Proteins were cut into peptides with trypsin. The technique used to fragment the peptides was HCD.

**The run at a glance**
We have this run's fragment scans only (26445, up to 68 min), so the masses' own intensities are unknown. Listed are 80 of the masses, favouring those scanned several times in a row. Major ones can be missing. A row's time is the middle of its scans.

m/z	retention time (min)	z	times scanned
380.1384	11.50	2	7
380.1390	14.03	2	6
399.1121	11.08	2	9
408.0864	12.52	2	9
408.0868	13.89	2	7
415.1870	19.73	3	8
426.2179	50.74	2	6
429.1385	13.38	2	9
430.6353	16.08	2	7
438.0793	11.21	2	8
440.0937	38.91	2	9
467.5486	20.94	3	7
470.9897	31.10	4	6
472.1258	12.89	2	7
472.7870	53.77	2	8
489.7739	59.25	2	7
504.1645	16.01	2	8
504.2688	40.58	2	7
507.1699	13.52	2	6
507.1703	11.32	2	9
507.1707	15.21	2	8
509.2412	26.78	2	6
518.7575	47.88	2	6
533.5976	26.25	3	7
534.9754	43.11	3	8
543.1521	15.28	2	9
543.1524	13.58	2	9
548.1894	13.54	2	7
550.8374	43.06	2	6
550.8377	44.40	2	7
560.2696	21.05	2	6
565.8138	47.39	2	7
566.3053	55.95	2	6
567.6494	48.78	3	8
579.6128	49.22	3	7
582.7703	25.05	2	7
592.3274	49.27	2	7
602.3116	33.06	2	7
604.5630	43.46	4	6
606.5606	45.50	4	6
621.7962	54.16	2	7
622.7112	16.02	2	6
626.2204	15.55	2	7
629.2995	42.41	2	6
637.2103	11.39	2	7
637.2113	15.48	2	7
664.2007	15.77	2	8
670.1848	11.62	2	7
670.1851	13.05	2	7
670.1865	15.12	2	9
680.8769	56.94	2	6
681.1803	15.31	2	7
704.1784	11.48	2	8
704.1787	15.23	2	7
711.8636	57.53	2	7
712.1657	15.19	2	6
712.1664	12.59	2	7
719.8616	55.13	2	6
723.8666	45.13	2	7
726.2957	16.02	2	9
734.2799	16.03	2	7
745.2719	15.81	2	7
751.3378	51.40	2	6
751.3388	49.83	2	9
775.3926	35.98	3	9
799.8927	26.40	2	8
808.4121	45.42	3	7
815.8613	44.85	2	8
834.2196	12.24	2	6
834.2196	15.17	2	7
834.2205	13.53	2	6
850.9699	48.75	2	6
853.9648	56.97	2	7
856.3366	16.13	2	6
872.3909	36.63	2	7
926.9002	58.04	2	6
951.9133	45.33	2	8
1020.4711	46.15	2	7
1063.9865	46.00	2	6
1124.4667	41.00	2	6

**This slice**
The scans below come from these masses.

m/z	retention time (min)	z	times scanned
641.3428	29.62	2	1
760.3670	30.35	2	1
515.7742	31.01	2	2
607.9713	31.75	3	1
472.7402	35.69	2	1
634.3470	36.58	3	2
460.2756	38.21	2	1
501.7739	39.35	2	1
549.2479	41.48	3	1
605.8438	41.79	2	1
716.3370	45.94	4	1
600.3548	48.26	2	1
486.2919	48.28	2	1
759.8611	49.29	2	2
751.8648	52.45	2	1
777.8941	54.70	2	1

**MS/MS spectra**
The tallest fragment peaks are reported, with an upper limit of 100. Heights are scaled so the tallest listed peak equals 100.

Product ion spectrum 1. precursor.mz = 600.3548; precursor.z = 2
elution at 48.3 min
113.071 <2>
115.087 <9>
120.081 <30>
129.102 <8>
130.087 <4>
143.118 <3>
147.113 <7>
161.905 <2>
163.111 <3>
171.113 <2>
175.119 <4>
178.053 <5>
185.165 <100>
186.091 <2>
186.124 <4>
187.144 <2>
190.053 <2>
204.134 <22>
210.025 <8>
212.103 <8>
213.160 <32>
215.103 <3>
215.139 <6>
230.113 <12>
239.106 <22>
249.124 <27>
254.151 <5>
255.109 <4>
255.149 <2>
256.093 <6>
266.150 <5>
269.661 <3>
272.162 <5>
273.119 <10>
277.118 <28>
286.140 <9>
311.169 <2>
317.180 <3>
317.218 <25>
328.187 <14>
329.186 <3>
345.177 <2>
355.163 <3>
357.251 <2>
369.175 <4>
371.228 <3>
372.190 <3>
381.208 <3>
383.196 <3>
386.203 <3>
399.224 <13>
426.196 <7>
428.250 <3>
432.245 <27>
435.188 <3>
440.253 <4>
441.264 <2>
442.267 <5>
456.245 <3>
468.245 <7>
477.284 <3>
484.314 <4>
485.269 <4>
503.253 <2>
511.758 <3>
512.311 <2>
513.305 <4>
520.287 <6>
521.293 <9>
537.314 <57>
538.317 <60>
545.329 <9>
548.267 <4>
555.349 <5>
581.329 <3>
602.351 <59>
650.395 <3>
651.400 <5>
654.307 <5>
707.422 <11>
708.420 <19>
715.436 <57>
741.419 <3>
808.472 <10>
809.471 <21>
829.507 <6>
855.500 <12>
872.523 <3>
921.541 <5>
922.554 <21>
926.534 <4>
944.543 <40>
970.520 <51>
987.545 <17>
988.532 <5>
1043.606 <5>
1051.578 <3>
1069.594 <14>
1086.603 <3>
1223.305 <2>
Hits:
#1 IVDR[Deamidated]LGIDLGK (probable, 90%)
Fragment assignments: 129.10 y1-H2O, 130.09 y1-NH3, 143.12 internal LG-CO, 147.11 y1, 171.11 internal LG, 185.17 a2, 186.12 y2-H2O, 204.13 y2, 213.16 b2, 215.10 internal VD, 273.12 internal DR[Deamidated], 286.14 internal GID, 317.22 y3, 328.19 b3, 372.19 internal VDR[Deamidated], 386.20 internal DR[Deamidated]L, 399.22 internal LGID, 428.25 y8-NH3^2, 432.25 y4, 468.25 b4-NH3, 485.27 b4, 545.33 y5, 581.33 b5-NH3, 602.35 y6, 715.44 y7, 855.50 y8-NH3, 872.52 y8, 970.52 y9-NH3, 987.55 y9, 1069.59 y10-NH3

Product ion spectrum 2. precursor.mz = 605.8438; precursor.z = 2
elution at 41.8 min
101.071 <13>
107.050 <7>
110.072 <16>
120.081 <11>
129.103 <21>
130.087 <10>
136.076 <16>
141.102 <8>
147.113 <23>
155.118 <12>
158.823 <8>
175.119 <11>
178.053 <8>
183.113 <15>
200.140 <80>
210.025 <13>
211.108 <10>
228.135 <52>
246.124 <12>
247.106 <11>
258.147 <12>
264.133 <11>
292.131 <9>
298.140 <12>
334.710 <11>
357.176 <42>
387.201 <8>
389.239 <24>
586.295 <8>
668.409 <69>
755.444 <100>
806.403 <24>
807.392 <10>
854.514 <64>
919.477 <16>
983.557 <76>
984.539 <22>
Hits:
#1 NLEVSPPVTVR (secure, 99%)
Fragment assignments: 175.12 y1, 200.14 a2, 211.11 b2-NH3, 228.14 b2, 334.71 y6^2, 357.18 b3, 668.41 y6, 755.44 y7, 854.51 y8, 983.56 y9

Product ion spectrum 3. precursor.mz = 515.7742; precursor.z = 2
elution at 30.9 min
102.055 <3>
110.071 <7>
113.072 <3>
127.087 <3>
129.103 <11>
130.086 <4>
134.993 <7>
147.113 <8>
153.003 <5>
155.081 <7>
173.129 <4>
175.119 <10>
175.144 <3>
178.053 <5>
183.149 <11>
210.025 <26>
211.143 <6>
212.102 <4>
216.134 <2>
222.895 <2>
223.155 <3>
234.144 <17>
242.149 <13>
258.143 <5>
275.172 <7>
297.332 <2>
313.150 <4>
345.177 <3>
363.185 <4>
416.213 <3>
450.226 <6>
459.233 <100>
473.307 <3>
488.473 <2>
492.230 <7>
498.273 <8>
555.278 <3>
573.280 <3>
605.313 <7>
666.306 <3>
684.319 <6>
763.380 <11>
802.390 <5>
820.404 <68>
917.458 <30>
Hits:
#1 IPGGTIEESK (secure, 99%)
Fragment assignments: 102.06 imm E, 127.09 internal PG-CO, 129.10 y1-H2O, 130.09 y1-NH3, 147.11 y1, 155.08 internal PG, 183.15 a2, 211.14 b2, 212.10 internal PGG, 216.13 y2-H2O, 234.14 y2, 313.15 internal PGGT, 345.18 y3-H2O, 363.19 y3, 450.23 y9-H2O^2, 459.23 y9^2, 492.23 y4, 555.28 internal PGGTIE, 605.31 y5, 763.38 y7, 802.39 y8-H2O, 820.40 y8, 917.46 y9

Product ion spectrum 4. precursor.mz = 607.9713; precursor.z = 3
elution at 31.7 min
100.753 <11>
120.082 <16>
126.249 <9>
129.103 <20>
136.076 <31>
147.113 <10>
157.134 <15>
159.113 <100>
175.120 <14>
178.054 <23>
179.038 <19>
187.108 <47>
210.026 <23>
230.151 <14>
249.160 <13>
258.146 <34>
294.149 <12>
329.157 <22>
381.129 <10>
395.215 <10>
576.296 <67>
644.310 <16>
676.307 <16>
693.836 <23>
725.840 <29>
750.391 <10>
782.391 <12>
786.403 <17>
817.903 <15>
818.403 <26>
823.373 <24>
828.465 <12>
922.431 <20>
Hits:
#1 SVAIYSEQDKLQM[Oxidation]HR via the M+1 peak (probable, 90%)
Fragment assignments: 136.08 imm Y, 159.11 a2, 175.12 y1, 187.11 b2, 230.15 a3, 258.15 b3, 395.22 y3-CH4SO, 644.31 y10^2, 725.84 y11^2, 750.39 y12-CH4SO^2, 782.39 y12^2, 817.90 y13^2, 818.40 y13^2 M+1, 828.47 y6

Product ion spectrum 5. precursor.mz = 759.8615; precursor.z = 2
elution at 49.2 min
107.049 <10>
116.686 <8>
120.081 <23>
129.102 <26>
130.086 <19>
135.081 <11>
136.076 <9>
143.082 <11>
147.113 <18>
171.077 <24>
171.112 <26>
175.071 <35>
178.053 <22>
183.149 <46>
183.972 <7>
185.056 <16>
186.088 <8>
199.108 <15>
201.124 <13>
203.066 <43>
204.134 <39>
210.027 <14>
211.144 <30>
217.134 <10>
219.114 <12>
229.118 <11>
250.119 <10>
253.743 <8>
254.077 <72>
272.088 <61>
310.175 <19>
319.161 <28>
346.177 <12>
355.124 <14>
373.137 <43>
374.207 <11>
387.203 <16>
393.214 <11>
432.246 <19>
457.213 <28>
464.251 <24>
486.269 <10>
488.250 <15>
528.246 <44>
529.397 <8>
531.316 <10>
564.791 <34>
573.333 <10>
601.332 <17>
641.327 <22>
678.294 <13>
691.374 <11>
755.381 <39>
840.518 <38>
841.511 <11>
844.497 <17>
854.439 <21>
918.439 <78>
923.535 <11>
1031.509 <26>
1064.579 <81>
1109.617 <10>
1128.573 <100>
Hits:
#1 DSSTPLYNIAM[Oxidation]YK (secure, 99%)
Fragment assignments: 129.10 y1-H2O, 130.09 y1-NH3, 136.08 imm Y, 147.11 y1, 175.07 a2, 183.15 internal PL-CO, 185.06 b2-H2O, 203.07 b2, 211.14 internal PL, 272.09 b3-H2O, 310.18 y2, 373.14 b4-H2O, 374.21 internal PLY, 393.21 y3-CH4SO, 457.21 y3, 464.25 y4-CH4SO, 488.25 internal PLYN, 528.25 y4, 564.79 y9^2, 601.33 internal PLYNI, 641.33 y5, 691.37 y6-CH4SO, 755.38 y6, 854.44 y7-CH4SO, 918.44 y7, 1031.51 y8, 1064.58 y9-CH4SO, 1128.57 y9
Probably co-isolated: TPFGQM[Oxidation]PVLVIDGK (2+, m/z 759.41): 199.11 b2, 204.13 y2, 319.16 y3, 346.18 b3, 432.25 y4, 531.32 y5, 678.29 b6, 840.52 y8

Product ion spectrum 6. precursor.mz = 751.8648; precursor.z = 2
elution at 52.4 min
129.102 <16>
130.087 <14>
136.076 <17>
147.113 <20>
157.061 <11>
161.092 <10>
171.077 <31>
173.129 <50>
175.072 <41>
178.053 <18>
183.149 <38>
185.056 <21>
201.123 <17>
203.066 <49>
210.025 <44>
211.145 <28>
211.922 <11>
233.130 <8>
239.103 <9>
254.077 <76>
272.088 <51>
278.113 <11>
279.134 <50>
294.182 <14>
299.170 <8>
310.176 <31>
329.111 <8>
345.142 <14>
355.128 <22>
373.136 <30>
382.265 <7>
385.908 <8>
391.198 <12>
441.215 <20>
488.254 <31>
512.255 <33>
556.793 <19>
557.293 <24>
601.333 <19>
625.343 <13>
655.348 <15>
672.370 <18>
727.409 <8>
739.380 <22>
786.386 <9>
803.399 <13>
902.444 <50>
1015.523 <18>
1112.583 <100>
Relative to scan 5, this peptide measures about 15.99 Da lighter. The peaks in common include that scan's b2, y1 and y2. Moved by the same mass: that scan's y3 to 441.22, y4 to 512.26, y5 to 625.34, y6 to 739.38, y7 to 902.44.
Hits:
#1 DSSTPLYNIAMYK (secure, 99%)
Fragment assignments: 129.10 y1-H2O, 130.09 y1-NH3, 136.08 imm Y, 147.11 y1, 175.07 a2, 183.15 internal PL-CO, 185.06 b2-H2O, 203.07 b2, 211.15 internal PL, 272.09 b3-H2O, 278.11 internal YN, 299.17 internal NIA, 310.18 y2, 373.14 b4-H2O, 391.20 internal LYN, 441.22 y3, 488.25 internal PLYN, 512.26 y4, 556.79 y9^2, 557.29 y9^2 M+1, 601.33 internal PLYNI, 625.34 y5, 672.37 internal PLYNIA, 739.38 y6, 902.44 y7, 1015.52 y8, 1112.58 y9

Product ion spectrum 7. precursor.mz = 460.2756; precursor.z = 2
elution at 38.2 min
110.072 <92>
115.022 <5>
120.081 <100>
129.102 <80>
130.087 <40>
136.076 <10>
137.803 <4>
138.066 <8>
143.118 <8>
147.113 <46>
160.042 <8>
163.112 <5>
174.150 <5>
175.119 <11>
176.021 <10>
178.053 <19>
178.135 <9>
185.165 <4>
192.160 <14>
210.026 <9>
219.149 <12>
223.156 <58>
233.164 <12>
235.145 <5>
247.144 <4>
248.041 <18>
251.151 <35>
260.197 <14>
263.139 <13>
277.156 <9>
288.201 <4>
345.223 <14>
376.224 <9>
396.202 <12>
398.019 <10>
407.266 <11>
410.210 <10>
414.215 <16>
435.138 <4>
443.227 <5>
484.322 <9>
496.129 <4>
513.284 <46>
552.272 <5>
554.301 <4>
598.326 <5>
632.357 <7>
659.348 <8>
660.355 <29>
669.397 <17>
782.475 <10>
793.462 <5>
Hits:
#1 HIYVFIK (secure, 99%)
Fragment assignments: 110.07 imm H, 120.08 imm F, 129.10 y1-H2O, 130.09 y1-NH3, 136.08 imm Y, 147.11 y1, 219.15 internal VF-CO, 223.16 a2, 235.15 internal YV-CO, 247.14 internal VF, 251.15 b2, 260.20 y2, 263.14 internal YV, 277.16 internal IY, 376.22 internal IYV, 396.20 b3-H2O, 407.27 y3, 410.21 internal YVF, 414.22 b3, 513.28 b4, 632.36 a5, 660.36 b5, 669.40 y5, 782.48 y6

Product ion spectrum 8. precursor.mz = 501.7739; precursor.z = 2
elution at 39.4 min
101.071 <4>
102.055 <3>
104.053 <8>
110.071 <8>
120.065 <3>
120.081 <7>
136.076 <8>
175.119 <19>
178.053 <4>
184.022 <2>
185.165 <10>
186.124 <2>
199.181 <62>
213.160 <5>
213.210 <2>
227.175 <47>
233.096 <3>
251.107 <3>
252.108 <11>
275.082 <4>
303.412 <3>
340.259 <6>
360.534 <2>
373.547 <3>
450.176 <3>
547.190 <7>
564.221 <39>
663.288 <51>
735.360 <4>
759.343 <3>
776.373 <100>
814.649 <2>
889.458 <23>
Hits:
#1 ILLVNC[Carbamidomethyl]DR (secure, 99%)
Fragment assignments: 175.12 y1, 185.17 internal LV-CO, 199.18 a2, 213.16 internal LV, 227.18 b2, 275.08 internal NC[Carbamidomethyl], 340.26 b3, 450.18 y3, 547.19 y4-NH3, 564.22 y4, 663.29 y5, 759.34 y6-NH3, 776.37 y6, 889.46 y7

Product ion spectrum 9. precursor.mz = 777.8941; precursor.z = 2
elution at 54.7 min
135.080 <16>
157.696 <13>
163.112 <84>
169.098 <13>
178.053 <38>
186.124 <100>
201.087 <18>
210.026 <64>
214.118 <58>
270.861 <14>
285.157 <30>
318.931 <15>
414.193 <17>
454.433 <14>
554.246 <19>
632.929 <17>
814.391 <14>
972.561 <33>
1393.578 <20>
Hits:
#1 NVAEIGRLFEYDK via the M+1 peak (uncertain, 60%)
Fragment assignments: 186.12 a2, 214.12 b2, 285.16 b3, 414.19 b4, 554.25 y4, 814.39 y6

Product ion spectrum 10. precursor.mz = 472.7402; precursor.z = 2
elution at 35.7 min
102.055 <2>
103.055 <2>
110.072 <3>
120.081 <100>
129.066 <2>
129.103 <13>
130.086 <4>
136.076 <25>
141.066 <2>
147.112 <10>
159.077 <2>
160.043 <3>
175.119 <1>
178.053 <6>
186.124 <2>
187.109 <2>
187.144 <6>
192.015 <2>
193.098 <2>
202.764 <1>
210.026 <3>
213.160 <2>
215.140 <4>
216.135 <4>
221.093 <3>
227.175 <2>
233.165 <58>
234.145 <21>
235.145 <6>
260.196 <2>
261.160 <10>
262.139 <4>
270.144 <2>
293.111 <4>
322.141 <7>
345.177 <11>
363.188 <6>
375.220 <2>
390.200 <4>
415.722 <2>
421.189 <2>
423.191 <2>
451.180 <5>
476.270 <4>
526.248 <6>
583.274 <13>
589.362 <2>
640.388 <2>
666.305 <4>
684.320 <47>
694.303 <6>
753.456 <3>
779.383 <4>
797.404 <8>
Hits:
#1 FLTGYESK (secure, 99%)
Fragment assignments: 102.06 imm E, 120.08 imm F, 129.10 y1-H2O, 130.09 y1-NH3, 136.08 imm Y, 141.07 internal TG-H2O, 147.11 y1, 159.08 internal TG, 187.14 internal LT-CO, 193.10 internal GY-CO, 215.14 internal LT, 216.14 y2-H2O, 221.09 internal GY, 233.17 a2, 234.15 y2, 261.16 b2, 293.11 internal YE, 322.14 internal TGY, 345.18 y3-H2O, 363.19 y3, 390.20 y7-H2O^2, 451.18 internal TGYE, 526.25 y4, 583.27 y5, 666.31 y6-H2O, 684.32 y6, 797.40 y7

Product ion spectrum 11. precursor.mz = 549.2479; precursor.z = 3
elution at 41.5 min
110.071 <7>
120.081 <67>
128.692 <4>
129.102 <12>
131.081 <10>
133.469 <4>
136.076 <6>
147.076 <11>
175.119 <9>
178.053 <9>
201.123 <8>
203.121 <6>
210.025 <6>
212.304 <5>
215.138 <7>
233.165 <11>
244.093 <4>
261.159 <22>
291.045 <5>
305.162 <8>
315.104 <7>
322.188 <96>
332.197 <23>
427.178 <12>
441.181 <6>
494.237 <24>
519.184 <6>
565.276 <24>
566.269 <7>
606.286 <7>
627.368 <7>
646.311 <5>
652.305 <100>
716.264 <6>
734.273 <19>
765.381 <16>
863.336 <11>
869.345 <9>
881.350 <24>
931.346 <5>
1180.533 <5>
Hits:
#1 C[Carbamidomethyl]DKDGTGFISAGDFR (secure, 99%)
Fragment assignments: 120.08 imm F, 175.12 y1, 201.12 internal IS, 233.17 internal FI-CO, 244.09 internal AGD, 261.16 internal FI, 305.16 y2-NH3, 322.19 y2, 441.18 b8^2, 494.24 y4, 519.18 b4, 565.28 y5, 652.31 y6, 716.26 b7-H2O, 734.27 b7, 765.38 y7, 863.34 b8-H2O, 881.35 b8

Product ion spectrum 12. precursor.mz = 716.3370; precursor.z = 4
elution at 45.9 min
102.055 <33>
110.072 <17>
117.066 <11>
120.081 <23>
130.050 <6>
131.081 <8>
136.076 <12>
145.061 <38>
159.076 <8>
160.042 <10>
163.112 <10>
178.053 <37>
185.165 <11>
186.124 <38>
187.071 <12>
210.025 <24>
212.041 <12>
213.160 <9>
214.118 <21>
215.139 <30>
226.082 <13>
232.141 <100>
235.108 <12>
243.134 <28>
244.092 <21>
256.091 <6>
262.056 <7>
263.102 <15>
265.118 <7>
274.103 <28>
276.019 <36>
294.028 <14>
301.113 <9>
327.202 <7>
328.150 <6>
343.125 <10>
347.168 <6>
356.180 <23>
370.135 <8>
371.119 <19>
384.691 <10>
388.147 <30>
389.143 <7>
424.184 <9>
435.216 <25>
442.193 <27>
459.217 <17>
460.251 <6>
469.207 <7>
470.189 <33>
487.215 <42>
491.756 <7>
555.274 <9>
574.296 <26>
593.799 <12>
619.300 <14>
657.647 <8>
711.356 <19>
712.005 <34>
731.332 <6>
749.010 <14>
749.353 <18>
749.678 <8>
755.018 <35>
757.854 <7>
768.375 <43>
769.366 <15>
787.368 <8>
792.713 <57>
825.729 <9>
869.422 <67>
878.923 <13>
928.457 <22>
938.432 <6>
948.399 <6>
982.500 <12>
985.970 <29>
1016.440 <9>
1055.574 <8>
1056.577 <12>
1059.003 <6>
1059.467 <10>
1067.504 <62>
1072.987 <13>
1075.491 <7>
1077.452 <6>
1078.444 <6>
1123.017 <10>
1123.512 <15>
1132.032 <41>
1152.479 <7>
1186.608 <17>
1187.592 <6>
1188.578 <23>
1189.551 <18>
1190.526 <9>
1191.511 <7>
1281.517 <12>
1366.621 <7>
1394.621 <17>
Hits:
#1 SGENVIEYDVSRPDDGFITGHNIDGR (secure, 99%)
Fragment assignments: 102.06 imm E, 110.07 imm H, 117.07 a2, 120.08 imm F, 131.08 internal TG-CO, 136.08 imm Y, 145.06 b2, 159.08 internal TG, 185.17 internal VI-CO, 186.12 internal NV-CO, 187.07 internal GE, 213.16 internal VI, 214.12 internal NV, 215.14 internal IT, 226.08 internal EN-H2O, 232.14 y2, 243.13 internal IE, 244.09 internal EN, 256.09 b3-H2O, 274.10 b3, 301.11 internal GEN, 327.20 internal NVI, 347.17 y3, 356.18 y6^2, 370.14 b4-H2O, 371.12 b4-NH3, 384.69 y7^2, 388.15 b4, 435.22 y8^2, 459.22 a5, 460.25 y4, 469.21 b5-H2O, 470.19 b5-NH3, 487.22 b5, 491.76 y9^2, 574.30 y5, 593.80 y11^2, 619.30 y17^3, 657.65 y18^3, 711.36 y6, 712.01 y19^3, 755.02 y20^3, 768.38 y7, 792.71 y21^3, 825.73 y22^3, 869.42 y8, 878.92 y16^2, 928.46 y17^2, 982.50 y9, 985.97 y18^2, 1067.50 y19^2, 1123.02 y20-H2O^2, 1123.51 y20-NH3^2, 1132.03 y20^2, 1186.61 y11, 1188.58 y21^2

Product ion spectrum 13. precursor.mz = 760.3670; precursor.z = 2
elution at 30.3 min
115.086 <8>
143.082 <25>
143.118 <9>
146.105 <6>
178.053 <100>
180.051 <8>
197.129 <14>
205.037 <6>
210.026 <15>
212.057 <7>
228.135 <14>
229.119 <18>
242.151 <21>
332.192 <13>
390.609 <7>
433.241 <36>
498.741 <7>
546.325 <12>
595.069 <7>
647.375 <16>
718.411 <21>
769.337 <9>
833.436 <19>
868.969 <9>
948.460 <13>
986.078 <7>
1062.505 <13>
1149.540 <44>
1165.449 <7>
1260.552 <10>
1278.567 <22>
Hits:
#1 AAVESNDDATITNAK (secure, 99%)
Fragment assignments: 115.09 a2, 143.08 b2, 229.12 internal VE, 242.15 b3, 332.19 y3, 433.24 y4, 546.33 y5, 647.38 y6, 718.41 y7, 833.44 y8, 948.46 y9, 1062.51 y10, 1149.54 y11

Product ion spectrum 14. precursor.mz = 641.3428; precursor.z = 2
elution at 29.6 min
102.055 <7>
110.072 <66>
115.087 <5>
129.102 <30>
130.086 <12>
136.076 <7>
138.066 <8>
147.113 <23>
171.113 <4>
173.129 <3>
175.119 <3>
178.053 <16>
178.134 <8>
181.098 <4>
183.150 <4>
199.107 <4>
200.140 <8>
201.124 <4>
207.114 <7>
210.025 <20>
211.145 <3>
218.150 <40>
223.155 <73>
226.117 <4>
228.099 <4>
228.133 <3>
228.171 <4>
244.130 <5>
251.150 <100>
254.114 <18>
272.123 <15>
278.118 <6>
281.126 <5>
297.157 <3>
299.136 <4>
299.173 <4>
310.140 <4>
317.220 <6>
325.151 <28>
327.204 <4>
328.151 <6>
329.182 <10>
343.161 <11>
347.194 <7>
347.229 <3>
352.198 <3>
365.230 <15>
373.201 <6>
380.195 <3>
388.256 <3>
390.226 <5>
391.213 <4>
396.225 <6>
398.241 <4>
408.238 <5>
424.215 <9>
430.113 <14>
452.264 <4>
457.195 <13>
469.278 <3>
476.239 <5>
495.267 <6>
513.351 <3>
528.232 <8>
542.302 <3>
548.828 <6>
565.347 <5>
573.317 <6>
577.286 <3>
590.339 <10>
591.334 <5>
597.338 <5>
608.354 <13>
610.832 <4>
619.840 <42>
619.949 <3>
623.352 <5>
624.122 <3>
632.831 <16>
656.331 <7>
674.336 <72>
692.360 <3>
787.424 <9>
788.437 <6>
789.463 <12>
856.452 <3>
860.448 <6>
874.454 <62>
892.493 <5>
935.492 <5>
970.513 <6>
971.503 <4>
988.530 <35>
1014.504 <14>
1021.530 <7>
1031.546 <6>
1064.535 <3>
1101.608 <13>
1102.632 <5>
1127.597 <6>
Hits:
#1 HLR[Deamidated]SIPTEEAK (probable, 90%)
Fragment assignments: 102.06 imm E, 110.07 imm H, 129.10 y1-H2O, 130.09 y1-NH3, 147.11 y1, 171.11 internal PT-CO, 181.10 internal PT-H2O, 183.15 internal IP-CO, 199.11 internal PT, 200.14 y2-H2O, 201.12 y2-NH3, 211.15 internal IP, 218.15 y2, 223.16 a2, 251.15 b2, 310.14 internal PTE-H2O, 328.15 internal PTE, 329.18 y3-H2O, 347.19 y3, 390.23 b3-H2O, 391.21 b3-NH3, 408.24 b3, 457.20 internal PTEE, 476.24 y4, 495.27 b4, 528.23 internal PTEEA, 577.29 y5, 590.34 b5-H2O, 591.33 b5-NH3, 608.35 b5, 632.83 parent-NH3^2, 656.33 y6-H2O, 674.34 y6, 787.42 y7, 788.44 b7-H2O, 856.45 y8-H2O, 874.45 y8, 935.49 b8, 1014.50 y9-NH3, 1031.55 y9, 1064.54 b9, 1127.60 y10-NH3

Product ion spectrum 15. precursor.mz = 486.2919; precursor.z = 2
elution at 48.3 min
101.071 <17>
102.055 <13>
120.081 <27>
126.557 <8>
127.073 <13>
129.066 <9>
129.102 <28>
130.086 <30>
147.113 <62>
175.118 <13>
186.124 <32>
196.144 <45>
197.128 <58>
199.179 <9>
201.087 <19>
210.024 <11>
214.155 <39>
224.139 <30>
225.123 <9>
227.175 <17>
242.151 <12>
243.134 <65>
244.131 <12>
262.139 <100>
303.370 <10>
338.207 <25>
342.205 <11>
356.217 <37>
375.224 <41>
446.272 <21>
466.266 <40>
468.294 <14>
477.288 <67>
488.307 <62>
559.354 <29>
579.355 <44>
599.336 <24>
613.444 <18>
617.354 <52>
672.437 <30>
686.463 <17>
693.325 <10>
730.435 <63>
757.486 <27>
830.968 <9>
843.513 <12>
Hits:
#1 QLLELIDK (secure, 99%)
Fragment assignments: 101.07 a1, 102.06 imm E, 129.10 y1-H2O, 130.09 y1-NH3, 147.11 y1, 199.18 internal LL-CO, 214.16 a2, 224.14 b2-H2O, 225.12 b2-NH3, 227.18 internal LL, 242.15 b2, 243.13 internal LE, 244.13 y2-H2O, 262.14 y2, 338.21 b3-NH3, 342.21 internal LID, 356.22 internal LLE, 375.22 y3, 466.27 b4-H2O, 477.29 parent-H2O^2, 488.31 y4, 579.36 b5-H2O, 599.34 y5-H2O, 617.35 y5, 730.44 y6, 843.51 y7

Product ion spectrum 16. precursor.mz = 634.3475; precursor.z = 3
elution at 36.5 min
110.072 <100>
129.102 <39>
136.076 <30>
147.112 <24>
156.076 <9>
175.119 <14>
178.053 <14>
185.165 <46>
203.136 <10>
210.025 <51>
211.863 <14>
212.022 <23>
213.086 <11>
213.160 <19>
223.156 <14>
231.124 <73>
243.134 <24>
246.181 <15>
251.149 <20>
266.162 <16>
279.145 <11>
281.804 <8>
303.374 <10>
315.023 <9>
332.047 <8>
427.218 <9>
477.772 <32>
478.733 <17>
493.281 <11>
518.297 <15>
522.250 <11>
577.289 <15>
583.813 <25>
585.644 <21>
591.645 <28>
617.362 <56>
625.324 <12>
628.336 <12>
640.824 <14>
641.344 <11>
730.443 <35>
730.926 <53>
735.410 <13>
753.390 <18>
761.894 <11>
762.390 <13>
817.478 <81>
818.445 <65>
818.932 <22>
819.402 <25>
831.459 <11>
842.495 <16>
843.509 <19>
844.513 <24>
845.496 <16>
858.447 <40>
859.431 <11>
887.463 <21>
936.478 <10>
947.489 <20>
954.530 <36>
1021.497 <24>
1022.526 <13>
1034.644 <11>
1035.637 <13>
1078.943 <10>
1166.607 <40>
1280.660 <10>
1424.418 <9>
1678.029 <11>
Hits:
#1 KHLEINPDHSIVETLR (secure, 99%)
Fragment assignments: 110.07 imm H, 175.12 y1, 266.16 b2, 477.77 y8^2, 518.30 y4, 577.29 b10-H2O^2, 583.81 y10^2, 591.65 y15^3, 617.36 y5, 628.34 parent-H2O^3, 640.82 y11^2, 730.44 y6, 735.41 b6, 753.39 y13-NH3^2, 761.89 y13^2, 762.39 y13^2 M+1, 817.48 y7, 818.45 y14^2, 947.49 b8, 954.53 y8, 1166.61 y10, 1280.66 y11

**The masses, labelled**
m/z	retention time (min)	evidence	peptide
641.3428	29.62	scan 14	HLR[Deamidated]SIPTEEAK
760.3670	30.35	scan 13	AAVESNDDATITNAK
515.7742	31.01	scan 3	IPGGTIEESK
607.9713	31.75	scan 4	SVAIYSEQDKLQM[Oxidation]HR via the M+1 peak
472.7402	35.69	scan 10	FLTGYESK
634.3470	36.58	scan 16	KHLEINPDHSIVETLR
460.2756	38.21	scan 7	HIYVFIK
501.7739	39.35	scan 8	ILLVNC[Carbamidomethyl]DR
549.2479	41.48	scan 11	C[Carbamidomethyl]DKDGTGFISAGDFR
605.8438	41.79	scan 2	NLEVSPPVTVR
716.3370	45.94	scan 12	SGENVIEYDVSRPDDGFITGHNIDGR
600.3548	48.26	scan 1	IVDR[Deamidated]LGIDLGK
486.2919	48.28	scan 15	QLLELIDK
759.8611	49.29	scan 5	DSSTPLYNIAM[Oxidation]YK
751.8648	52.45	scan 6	DSSTPLYNIAMYK
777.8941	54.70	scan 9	NVAEIGRLFEYDK via the M+1 peak (uncertain)